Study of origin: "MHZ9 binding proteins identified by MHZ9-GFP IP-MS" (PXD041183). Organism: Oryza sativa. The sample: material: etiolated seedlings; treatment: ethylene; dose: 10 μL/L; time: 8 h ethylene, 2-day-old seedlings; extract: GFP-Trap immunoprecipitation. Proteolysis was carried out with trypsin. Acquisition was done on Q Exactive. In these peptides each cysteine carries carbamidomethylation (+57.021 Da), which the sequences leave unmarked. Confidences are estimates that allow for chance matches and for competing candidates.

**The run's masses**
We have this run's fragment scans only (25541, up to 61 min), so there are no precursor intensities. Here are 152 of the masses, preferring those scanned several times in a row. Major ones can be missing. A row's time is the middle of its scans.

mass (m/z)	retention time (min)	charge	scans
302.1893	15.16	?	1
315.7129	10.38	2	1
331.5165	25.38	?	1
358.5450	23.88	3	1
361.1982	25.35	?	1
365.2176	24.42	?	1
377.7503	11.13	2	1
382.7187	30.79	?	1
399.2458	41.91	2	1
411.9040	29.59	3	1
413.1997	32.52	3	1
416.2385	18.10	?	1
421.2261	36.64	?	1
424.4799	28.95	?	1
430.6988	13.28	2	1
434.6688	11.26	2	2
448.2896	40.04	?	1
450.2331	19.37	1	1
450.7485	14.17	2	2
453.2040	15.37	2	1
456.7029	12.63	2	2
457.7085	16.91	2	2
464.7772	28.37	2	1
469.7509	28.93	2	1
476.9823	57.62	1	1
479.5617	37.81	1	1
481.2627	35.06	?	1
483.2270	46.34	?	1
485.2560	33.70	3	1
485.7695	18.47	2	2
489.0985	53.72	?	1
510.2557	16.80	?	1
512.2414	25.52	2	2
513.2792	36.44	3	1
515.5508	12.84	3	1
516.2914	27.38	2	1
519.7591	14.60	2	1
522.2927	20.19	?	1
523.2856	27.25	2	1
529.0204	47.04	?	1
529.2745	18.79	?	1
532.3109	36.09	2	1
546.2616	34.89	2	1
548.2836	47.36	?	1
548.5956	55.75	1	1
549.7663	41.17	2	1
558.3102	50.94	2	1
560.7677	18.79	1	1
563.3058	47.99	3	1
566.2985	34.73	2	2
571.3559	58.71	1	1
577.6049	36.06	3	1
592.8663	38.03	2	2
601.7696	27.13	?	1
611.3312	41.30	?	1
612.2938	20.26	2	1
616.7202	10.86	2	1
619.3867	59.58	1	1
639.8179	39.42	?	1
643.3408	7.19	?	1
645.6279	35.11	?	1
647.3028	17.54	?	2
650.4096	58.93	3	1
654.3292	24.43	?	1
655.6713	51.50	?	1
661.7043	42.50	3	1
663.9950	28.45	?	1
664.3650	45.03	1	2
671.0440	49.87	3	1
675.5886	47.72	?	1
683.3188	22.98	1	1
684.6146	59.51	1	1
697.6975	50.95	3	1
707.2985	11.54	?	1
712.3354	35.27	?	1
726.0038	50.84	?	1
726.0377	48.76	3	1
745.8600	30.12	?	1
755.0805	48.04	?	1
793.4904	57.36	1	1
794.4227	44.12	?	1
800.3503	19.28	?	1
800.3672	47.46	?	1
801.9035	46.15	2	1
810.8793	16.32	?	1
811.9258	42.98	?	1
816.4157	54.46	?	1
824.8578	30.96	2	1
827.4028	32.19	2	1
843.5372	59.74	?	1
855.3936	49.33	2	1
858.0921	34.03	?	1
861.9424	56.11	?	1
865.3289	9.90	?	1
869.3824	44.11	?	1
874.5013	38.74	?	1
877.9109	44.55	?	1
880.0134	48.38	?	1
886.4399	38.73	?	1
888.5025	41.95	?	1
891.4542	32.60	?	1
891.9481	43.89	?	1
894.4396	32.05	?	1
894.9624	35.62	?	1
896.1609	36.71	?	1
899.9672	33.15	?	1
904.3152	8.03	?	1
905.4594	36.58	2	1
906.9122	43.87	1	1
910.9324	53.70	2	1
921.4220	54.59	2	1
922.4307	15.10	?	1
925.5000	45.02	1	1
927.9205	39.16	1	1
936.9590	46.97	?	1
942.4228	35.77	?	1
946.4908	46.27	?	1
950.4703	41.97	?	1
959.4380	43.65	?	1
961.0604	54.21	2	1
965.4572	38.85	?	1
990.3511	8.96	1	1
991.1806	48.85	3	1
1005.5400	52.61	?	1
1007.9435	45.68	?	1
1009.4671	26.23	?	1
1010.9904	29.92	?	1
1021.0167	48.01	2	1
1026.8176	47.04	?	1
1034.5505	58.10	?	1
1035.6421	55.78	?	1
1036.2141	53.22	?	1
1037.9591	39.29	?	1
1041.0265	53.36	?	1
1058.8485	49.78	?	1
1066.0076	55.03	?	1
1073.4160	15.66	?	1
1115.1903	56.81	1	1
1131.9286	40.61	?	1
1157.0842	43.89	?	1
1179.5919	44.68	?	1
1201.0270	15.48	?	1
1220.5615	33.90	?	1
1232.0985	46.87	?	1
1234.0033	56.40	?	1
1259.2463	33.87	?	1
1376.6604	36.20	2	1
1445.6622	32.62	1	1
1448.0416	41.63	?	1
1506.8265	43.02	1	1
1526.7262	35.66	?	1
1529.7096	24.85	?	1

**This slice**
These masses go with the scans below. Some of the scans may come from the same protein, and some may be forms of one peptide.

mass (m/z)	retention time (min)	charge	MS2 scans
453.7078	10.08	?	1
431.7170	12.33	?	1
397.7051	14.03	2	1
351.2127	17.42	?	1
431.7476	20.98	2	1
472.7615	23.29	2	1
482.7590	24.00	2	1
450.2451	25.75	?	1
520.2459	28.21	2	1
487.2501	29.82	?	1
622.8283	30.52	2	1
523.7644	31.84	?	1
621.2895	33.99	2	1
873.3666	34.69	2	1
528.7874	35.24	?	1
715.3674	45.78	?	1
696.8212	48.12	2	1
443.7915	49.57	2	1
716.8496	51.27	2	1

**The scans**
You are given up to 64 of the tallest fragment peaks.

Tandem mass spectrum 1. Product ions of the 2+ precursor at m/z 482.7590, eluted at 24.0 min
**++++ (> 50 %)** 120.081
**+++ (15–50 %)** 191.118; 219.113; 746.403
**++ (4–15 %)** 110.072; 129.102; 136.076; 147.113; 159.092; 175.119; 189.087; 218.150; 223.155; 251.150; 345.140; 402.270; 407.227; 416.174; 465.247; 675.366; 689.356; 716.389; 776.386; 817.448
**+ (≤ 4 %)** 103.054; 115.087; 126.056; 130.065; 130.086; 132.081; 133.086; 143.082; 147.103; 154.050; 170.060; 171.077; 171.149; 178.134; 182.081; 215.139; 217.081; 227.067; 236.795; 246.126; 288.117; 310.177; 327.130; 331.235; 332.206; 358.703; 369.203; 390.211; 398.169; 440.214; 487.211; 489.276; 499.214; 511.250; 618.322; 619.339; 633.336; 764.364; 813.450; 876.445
Interpreted peaks: y1 +K = 147.113, y2 +A = 218.150, y3 +I = 331.235, y4 +A = 402.270, y7 +GTD = 675.366, y8 +A = 746.403, y9 +A = 817.448, b2 +FA = 219.113, y1-H2O = 129.102, y1-NH3 = 130.086, a2 = 191.118, internal AA-CO = 115.087, internal AA = 143.082, internal TD-CO = 189.087, internal TD = 217.081, internal TDA = 288.117, internal AGTD = 345.140, immonium F = 120.081
Putative peptide: FAAGTDAIAK
Assignment confidence: firm
Lower-ranked matches: none found
Further peaks fit a co-eluting peptide: HLVDPAPPHLHGR, charge 3, m/z 482.60; its peaks: y1 = 175.119, b2 = 251.150, b4 = 465.247, y5 = 619.339, b6 = 633.336, y7 = 813.450

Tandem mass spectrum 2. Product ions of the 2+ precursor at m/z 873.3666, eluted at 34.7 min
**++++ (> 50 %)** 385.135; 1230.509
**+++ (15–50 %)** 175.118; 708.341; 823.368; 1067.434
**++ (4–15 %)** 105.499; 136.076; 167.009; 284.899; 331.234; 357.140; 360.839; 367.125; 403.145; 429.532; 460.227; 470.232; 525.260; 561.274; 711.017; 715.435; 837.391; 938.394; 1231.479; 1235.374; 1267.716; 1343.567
Interpreted peaks: y1 +R = 175.118, y4 +GNN = 460.227, y5 +T = 561.274, y6 +F = 708.341, y7 +D = 823.368, y8 +D = 938.394, y9 +E = 1067.434, y10 +Y = 1230.509, b4 = 403.145, b4-H2O = 385.135, immonium Y = 136.076
Putative peptide: EGDTIYEDDFTGNNR
Assignment confidence: firm
Lower-ranked matches: none found

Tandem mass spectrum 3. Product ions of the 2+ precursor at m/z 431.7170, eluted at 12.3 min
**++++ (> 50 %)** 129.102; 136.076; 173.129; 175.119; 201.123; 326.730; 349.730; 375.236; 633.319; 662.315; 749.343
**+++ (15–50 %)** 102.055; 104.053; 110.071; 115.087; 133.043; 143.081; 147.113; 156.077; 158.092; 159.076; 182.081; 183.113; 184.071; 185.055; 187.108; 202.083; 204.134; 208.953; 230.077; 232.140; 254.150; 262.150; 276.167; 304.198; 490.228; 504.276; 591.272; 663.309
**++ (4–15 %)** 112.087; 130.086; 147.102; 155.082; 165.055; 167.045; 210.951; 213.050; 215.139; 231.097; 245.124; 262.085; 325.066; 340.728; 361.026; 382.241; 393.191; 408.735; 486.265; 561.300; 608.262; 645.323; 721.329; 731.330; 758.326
Interpreted peaks: y1 +R = 175.119, y2 +G = 232.140, y4 +EE = 490.228, y5 +T = 591.272, y6 +A = 662.315, y7 +S = 749.343, b2 +LS = 201.123, y1-NH3 = 158.092, y7-H2O = 731.330, b2-H2O = 183.113, b3-H2O = 254.150, a2 = 173.129, immonium E = 102.055, immonium R-NH3 = 112.087
Putative peptide: LSATEEGR
Assignment confidence: firm
Lower-ranked matches: none found

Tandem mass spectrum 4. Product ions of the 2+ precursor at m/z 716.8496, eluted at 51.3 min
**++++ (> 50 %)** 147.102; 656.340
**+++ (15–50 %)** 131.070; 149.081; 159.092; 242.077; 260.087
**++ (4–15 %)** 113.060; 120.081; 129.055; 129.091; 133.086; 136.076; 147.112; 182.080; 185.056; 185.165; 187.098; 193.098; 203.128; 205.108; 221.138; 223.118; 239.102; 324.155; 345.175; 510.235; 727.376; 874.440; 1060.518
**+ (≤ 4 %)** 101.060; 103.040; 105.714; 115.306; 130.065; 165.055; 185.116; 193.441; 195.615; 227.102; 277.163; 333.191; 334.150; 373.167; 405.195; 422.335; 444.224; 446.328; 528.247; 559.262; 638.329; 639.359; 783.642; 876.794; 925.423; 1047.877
Interpreted peaks: y1 +K = 147.112, y2 +W = 333.191, y5 +PPE = 656.340, y6 +A = 727.376, y7 +F = 874.440, y8 +W = 1060.518, b3 +DSG = 260.087, b4 +L = 373.167, y3-H2O = 444.224, y5-H2O = 638.329, b2-H2O = 185.056, b3-H2O = 242.077, a4 = 345.175, internal PPE = 324.155, internal PPEW = 510.235, immonium F = 120.081, immonium W = 159.092
Putative peptide: DSGLWFAPPEWK
Assignment confidence: firm
Lower-ranked matches: none found

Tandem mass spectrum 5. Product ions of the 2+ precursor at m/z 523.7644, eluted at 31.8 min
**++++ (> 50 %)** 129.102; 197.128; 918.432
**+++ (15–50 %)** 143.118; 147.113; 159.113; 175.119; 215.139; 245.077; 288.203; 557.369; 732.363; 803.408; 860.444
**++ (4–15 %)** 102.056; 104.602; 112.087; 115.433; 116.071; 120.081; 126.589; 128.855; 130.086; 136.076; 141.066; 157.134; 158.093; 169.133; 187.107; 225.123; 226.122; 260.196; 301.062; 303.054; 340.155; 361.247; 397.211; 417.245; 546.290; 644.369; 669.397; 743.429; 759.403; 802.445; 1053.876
Interpreted peaks: y1 +R = 175.119, y2 +L = 288.203, y3 +E = 417.245, y4 +E = 546.290, y5 +W = 732.363, y6 +A = 803.408, y7 +D = 918.432, y1-NH3 = 158.093, b2-H2O = 226.122, immonium E = 102.056, immonium R-NH3 = 112.087
Putative peptide: KDAWEELR
Assignment confidence: firm
Lower-ranked matches: none found

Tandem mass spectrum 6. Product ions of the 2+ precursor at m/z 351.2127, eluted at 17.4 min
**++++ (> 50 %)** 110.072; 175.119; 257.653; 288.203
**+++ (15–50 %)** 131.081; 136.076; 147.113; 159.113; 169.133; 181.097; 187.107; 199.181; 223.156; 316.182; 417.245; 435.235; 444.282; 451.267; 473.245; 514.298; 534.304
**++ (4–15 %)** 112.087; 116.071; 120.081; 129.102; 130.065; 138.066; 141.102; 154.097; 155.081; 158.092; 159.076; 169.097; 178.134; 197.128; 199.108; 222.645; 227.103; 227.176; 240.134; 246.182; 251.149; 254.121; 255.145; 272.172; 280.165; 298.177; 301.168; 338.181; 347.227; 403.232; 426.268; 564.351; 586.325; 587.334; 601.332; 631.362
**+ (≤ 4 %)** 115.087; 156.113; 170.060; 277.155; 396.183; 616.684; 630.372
Interpreted peaks: y1 +K = 147.113, y2 +V = 246.182, y3 +T = 347.227, y4 +P = 444.282, y4++ = 222.645, b2 +AS = 159.076, y1-H2O = 129.102, y4-H2O = 426.268, b3-H2O = 240.134, a2 = 131.081
Putative peptide: ASVPTVK
Assignment confidence: good
Lower-ranked matches: none found

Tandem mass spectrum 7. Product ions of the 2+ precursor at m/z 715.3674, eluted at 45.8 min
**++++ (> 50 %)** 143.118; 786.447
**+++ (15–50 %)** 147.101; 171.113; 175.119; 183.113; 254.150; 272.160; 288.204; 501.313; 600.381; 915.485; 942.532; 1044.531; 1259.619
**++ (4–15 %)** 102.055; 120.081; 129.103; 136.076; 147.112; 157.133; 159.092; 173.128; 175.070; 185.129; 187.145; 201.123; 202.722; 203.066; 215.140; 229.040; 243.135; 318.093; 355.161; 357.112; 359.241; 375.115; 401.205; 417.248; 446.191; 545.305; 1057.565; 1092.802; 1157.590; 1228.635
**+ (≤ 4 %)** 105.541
Interpreted peaks: y1 +R = 175.119, y2 +L = 288.204, y3 +A = 359.241, y5 +AA = 501.313, y6 +V = 600.381, y8 +GE = 786.447, y10 +GV = 942.532, y11 +D = 1057.565, y13 +SD = 1259.619, b2 +GI = 171.113, b4-H2O = 355.161, a2 = 143.118, internal AL-CO = 157.133, internal IS-CO = 173.128, internal SD-CO = 175.070, internal IS-H2O = 183.113, internal AL = 185.129, internal IS = 201.123, internal SD = 203.066, internal SDD = 318.093, internal SDDG = 375.115, immonium E = 102.055
Putative peptide: GISDDGVGEVAAALR
Assignment confidence: firm
Lower-ranked matches: none found

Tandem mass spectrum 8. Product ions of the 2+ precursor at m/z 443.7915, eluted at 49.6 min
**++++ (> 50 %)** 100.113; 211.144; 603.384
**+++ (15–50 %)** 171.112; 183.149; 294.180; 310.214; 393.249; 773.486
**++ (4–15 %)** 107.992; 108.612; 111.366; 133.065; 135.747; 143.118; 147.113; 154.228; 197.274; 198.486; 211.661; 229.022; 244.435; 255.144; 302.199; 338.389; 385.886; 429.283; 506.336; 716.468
Interpreted peaks: y1 +K = 147.113, y2 +F = 294.180, y3 +V = 393.249, y4 +L = 506.336, y5 +P = 603.384, y5++ = 302.199, y6 +L = 716.468, y7 +G = 773.486, b2 +LG = 171.112, a2 = 143.118, internal LP-CO = 183.149, internal LP = 211.144, internal PLV = 310.214
Putative peptide: LGLPLVFK
Assignment confidence: firm
Lower-ranked matches: none found

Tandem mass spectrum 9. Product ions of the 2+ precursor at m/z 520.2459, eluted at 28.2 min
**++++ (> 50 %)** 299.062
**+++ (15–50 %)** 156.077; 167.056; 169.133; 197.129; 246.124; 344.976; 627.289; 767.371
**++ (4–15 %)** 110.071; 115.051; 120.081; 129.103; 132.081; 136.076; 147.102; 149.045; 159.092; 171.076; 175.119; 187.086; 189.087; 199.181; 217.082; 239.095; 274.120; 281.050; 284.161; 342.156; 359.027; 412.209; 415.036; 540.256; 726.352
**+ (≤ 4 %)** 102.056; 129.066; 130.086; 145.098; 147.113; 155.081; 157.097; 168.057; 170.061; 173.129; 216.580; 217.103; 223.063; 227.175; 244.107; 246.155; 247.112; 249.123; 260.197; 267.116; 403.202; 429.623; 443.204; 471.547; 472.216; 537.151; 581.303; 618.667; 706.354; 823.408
Interpreted peaks: y1 +H = 156.077, y2 +W = 342.156, y3 +T = 443.204, y4 +P = 540.256, y5 +S = 627.289, y6 +V = 726.352, y7 +P = 823.408, y7++ = 412.209, b2 +TD = 217.082, y7-H2O++ = 403.202, a2 = 189.087, internal PVS = 284.161, internal SPTW = 472.216, immonium H = 110.071, immonium W = 159.092
Putative peptide: TDPVSPTWH
Assignment confidence: firm
Lower-ranked matches: none found

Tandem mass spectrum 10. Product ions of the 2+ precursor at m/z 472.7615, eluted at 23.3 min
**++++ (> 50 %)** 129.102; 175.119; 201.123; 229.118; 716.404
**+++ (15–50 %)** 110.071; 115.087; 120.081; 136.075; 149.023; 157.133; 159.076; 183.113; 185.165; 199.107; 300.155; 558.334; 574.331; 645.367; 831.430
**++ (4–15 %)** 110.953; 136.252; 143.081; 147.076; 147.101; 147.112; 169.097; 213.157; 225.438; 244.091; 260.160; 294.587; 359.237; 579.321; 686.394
Interpreted peaks: y1 +R = 175.119, y3 +LA = 359.237, y5 +NT = 574.331, y6 +A = 645.367, y7 +A = 716.404, y8 +D = 831.430, b2 +LD = 229.118, b3 +A = 300.155, a2 = 201.123, internal AA-CO = 115.087, internal AA = 143.081
Putative peptide: LDAANTLAR
Assignment confidence: firm
Lower-ranked matches: none found

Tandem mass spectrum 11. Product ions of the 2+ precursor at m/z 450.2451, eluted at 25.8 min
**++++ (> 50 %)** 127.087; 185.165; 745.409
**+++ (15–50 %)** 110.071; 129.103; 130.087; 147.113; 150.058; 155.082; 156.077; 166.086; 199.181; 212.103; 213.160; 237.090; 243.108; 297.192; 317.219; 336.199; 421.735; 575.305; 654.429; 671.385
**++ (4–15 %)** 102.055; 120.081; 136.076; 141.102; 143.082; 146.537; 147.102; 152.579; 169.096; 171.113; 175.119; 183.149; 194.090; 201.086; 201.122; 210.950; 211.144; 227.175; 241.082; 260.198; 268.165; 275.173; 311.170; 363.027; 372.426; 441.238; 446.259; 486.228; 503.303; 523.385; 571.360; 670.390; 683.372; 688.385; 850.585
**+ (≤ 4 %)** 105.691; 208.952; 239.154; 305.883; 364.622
Interpreted peaks: y1 +K = 147.113, y2 +L = 260.198, y3 +G = 317.219, y4 +E = 446.259, y5 +E = 575.305, y6 +L = 688.385, y7 +G = 745.409, y8++ +P = 421.735, b2 +GP = 155.082, b3 +G = 212.103, y1-H2O = 129.103, y1-NH3 = 130.087, b3-H2O = 194.090, a2 = 127.087, prec-H2O++ = 441.238, internal GL = 171.113, internal PGL = 268.165, immonium E = 102.055
Putative peptide: GPGLEEGLK
Assignment confidence: firm
Lower-ranked matches: none found

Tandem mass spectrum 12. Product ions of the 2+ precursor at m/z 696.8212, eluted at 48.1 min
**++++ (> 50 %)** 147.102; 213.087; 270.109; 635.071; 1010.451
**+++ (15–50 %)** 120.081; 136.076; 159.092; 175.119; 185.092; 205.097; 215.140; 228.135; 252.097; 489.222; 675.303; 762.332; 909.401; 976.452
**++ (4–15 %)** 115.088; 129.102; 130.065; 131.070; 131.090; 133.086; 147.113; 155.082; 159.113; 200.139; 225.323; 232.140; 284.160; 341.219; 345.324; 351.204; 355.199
Interpreted peaks: y1 +R = 175.119, y2 +G = 232.140, y4 +PC = 489.222, y5 +W = 675.303, y6 +S = 762.332, y7 +F = 909.401, y8 +T = 1010.451, b2 +DP = 213.087, b3 +G = 270.109, b3-H2O = 252.097, a2 = 185.092, internal PG = 155.082, internal LT = 215.140, immonium F = 120.081, immonium W = 159.092
Putative peptide: DPGLTFSWPCGR
Assignment confidence: firm
Lower-ranked matches: none found

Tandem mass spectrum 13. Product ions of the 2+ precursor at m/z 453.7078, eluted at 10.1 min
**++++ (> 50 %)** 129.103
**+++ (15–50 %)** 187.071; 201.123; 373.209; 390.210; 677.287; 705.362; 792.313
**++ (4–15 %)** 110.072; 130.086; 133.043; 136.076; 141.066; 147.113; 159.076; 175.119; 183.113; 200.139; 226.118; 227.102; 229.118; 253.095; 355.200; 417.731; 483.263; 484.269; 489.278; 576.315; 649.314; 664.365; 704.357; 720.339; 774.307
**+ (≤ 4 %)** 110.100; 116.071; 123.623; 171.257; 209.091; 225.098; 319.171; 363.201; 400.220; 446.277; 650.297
Interpreted peaks: y1 +R = 175.119, y3 +GS = 319.171, y4 +A = 390.210, y5 +V = 489.278, y6 +C = 649.314, y7 +A = 720.339, b2 +GE = 187.071, a2 = 159.076, immonium C(cam) = 133.043
Putative peptide: GEACVAGSR
Assignment confidence: good
Lower-ranked matches: none found

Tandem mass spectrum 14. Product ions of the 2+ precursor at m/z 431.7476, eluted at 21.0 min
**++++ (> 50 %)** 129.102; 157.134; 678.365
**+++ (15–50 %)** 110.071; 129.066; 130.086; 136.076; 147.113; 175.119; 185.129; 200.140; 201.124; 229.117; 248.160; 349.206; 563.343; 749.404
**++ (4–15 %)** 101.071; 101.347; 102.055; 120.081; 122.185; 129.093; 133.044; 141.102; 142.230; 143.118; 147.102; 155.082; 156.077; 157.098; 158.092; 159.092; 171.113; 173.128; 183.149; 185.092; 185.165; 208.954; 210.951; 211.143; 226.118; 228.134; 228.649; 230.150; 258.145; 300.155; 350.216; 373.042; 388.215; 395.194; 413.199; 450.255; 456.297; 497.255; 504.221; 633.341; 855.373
Interpreted peaks: y1 +K = 147.113, y2 +T = 248.160, y3 +T = 349.206, y4 +T = 450.255, y5 +L = 563.343, y6 +D = 678.365, y7 +A = 749.404, b2 +LA = 185.129, b3 +D = 300.155, y1-H2O = 129.102, y1-NH3 = 130.086, y2-H2O = 230.150, a2 = 157.134, internal DL-CO = 201.124, internal DL = 229.117
Putative peptide: LADLTTTK
Assignment confidence: firm
Lower-ranked matches: none found

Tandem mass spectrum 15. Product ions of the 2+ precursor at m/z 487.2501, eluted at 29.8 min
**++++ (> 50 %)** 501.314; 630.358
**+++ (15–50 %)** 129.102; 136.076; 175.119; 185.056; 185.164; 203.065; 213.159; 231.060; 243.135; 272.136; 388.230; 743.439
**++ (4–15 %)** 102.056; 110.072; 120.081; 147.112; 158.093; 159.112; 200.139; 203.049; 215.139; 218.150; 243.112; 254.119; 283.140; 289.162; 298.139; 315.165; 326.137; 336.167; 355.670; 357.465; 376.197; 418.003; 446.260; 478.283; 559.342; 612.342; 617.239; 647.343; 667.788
Interpreted peaks: y1 +R = 175.119, y2 +N = 289.162, y3 +V = 388.230, y4 +L = 501.314, y5 +E = 630.358, y6 +L = 743.439, b2 +DD = 231.060, y1-NH3 = 158.093, y2-NH3 = 272.136, y5-H2O = 612.342, b3-H2O = 326.137, a2 = 203.065, internal LV-CO = 185.164, internal LV = 213.159, internal LE-CO = 215.139, internal LE = 243.135, immonium E = 102.056
Putative peptide: DDLELVNR
Assignment confidence: firm
Lower-ranked matches: none found

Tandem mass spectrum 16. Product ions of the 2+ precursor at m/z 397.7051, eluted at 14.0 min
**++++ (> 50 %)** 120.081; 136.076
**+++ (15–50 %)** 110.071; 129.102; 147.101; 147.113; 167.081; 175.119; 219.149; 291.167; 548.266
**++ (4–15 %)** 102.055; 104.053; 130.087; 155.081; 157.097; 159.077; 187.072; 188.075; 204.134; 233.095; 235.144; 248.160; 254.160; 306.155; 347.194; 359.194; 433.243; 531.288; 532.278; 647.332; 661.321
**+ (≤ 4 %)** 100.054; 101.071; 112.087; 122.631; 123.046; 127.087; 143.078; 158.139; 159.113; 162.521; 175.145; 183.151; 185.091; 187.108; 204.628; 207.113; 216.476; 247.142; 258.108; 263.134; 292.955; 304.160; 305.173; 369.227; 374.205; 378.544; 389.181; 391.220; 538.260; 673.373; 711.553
Interpreted peaks: y1 +K = 147.113, y2 +G = 204.134, y3 +S = 291.167, y5 +AA = 433.243, y6 +D = 548.266, y7 +V = 647.332, b2 +FV = 247.142, y1-H2O = 129.102, y1-NH3 = 130.087, y2-NH3 = 187.108, a2 = 219.149, internal DAA = 258.108, immonium F = 120.081
Putative peptide: FVDAASGK
Assignment confidence: firm
Lower-ranked matches: none found

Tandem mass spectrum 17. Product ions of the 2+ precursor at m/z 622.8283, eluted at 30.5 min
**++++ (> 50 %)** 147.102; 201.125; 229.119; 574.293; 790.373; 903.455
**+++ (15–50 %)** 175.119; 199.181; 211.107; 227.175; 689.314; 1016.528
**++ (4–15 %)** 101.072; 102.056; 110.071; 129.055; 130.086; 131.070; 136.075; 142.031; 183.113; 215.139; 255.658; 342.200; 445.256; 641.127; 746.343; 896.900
Interpreted peaks: y1 +R = 175.119, y5 = 445.256, y6 +E = 574.293, y7 +D = 689.314, y8 +T = 790.373, y9 +L = 903.455, y10 +L = 1016.528, b2 +EV = 229.119, b3 +L = 342.200, b2-H2O = 211.107, a1 = 102.056, a2 = 201.125, internal LL-CO = 199.181, internal LT = 215.139, internal LL = 227.175
Putative peptide: EVLLTDEAAGAR
Assignment confidence: firm
Lower-ranked matches: none found

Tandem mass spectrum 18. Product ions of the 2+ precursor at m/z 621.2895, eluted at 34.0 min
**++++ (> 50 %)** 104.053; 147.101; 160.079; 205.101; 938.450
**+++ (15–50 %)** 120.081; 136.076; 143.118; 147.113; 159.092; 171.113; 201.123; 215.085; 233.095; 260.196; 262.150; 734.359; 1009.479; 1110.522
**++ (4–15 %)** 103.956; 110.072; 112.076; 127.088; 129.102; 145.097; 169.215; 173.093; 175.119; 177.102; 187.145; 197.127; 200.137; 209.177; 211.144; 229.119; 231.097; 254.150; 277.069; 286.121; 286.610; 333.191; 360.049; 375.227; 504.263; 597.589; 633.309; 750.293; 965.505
Interpreted peaks: y1 +K = 147.113, y2 +L = 260.196, y3 +D = 375.227, y4 +E = 504.263, y5 +E = 633.309, y6 +T = 734.359, y8 +GF = 938.450, y9 +A = 1009.479, y10 +T = 1110.522, b2 +MT = 233.095, y1-H2O = 129.102, b2-H2O = 215.085, b3-H2O = 286.121, a2 = 205.101, internal TA-CO = 145.097, internal TA = 173.093, internal DL-CO = 201.123, internal DL = 229.119, internal TE = 231.097, immonium M = 104.053, immonium F = 120.081
Putative peptide: MTAGFTEEDLK
Assignment confidence: firm
Lower-ranked matches: none found

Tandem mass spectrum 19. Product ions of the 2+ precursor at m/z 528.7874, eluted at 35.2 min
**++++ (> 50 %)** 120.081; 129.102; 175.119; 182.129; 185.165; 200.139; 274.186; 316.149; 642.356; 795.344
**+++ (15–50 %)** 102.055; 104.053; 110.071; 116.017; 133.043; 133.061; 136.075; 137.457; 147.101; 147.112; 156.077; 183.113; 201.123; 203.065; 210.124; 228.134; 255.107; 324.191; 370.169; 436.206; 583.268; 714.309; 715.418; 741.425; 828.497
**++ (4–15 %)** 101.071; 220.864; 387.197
Interpreted peaks: y1 +R = 175.119, y3 +PD = 387.197, y6 +AAL = 642.356, y7 +V = 741.425, b2 +SD = 203.065, b3 +L = 316.149, y3-NH3 = 370.169
Putative peptide: SDLVAALPDR
Assignment confidence: firm
Lower-ranked matches: none found

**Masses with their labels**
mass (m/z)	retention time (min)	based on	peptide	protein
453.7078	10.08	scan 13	GEACVAGSR	a variant or close relative of Mitochondrial aldehyde dehydrogenase ALDH2a (B9F2I7)
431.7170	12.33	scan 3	LSATEEGR	non-specific serine/threonine protein kinase (B9FLX3)
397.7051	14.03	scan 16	FVDAASGK	Mitochondrial aldehyde dehydrogenase ALDH2a (B9F2I7)
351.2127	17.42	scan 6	ASVPTVK	Phosphoglycerate kinase (B9EZR6)
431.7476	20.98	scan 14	LADLTTTK	Phosphoglycerate kinase (B9EZR6)
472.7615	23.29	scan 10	LDAANTLAR	Mitochondrial aldehyde dehydrogenase ALDH2a (B9F2I7)
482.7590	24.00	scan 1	FAAGTDAIAK	Phosphoglycerate kinase (B9EZR6)
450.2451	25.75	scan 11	GPGLEEGLK	3-deoxy-8-phosphooctulonate synthase (Q0IPE5)
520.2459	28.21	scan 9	TDPVSPTWH	glucan endo-1,3-beta-D-glucosidase (B9G3B3)
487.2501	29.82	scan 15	DDLELVNR	Mevalonate kinase (B9G817)
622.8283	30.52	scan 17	EVLLTDEAAGAR	Mevalonate kinase (B9G817)
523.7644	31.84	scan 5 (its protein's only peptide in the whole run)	KDAWEELR	30S ribosomal protein 3, chloroplastic (A0A0P0WB26) (rests on one peptide)
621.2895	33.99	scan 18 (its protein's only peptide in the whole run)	MTAGFTEEDLK	Uncharacterized protein (Q6AUZ2) (rests on one peptide)
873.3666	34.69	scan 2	EGDTIYEDDFTGNNR	glucan endo-1,3-beta-D-glucosidase (B9G3B3)
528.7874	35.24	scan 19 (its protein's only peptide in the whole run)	SDLVAALPDR	Os05g0553700 protein (A0A5S6R7L1) (rests on one peptide)
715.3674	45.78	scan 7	GISDDGVGEVAAALR	glucan endo-1,3-beta-D-glucosidase (B9G3B3)
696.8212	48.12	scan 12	DPGLTFSWPCGR	Mevalonate kinase (B9G817)
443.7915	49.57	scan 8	LGLPLVFK	3-deoxy-8-phosphooctulonate synthase (Q0IPE5)
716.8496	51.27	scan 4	DSGLWFAPPEWK	glucan endo-1,3-beta-D-glucosidase (B9G3B3)

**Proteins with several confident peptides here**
- Scans 1, 6 and 14: 3 peptides of Phosphoglycerate kinase (Os02g0169300, B9EZR6). These scans cover residues 44-50, 332-341 and 343-350 of its 402 residues.
- Scans 2, 4, 7 and 9: 4 peptides of glucan endo-1,3-beta-D-glucosidase (OsJ_29181, B9G3B3). These scans cover residues 305-313, 317-331, 549-563 and 574-585 of its 693 residues.
- Scans 8 and 11: 2 peptides of 3-deoxy-8-phosphooctulonate synthase (LOC_Os12g10784, Q0IPE5). These scans cover residues 47-54 and 70-78 of its 291 residues.
- Scans 10, 13 and 16: 3 peptides of Mitochondrial aldehyde dehydrogenase ALDH2a (P0617A09.7-2, B9F2I7) or of its close relatives.
- Scans 12, 15 and 17: 3 peptides of Mevalonate kinase (OsJ_31091, B9G817). These scans cover residues 59-70, 73-84 and 187-194 of its 460 residues.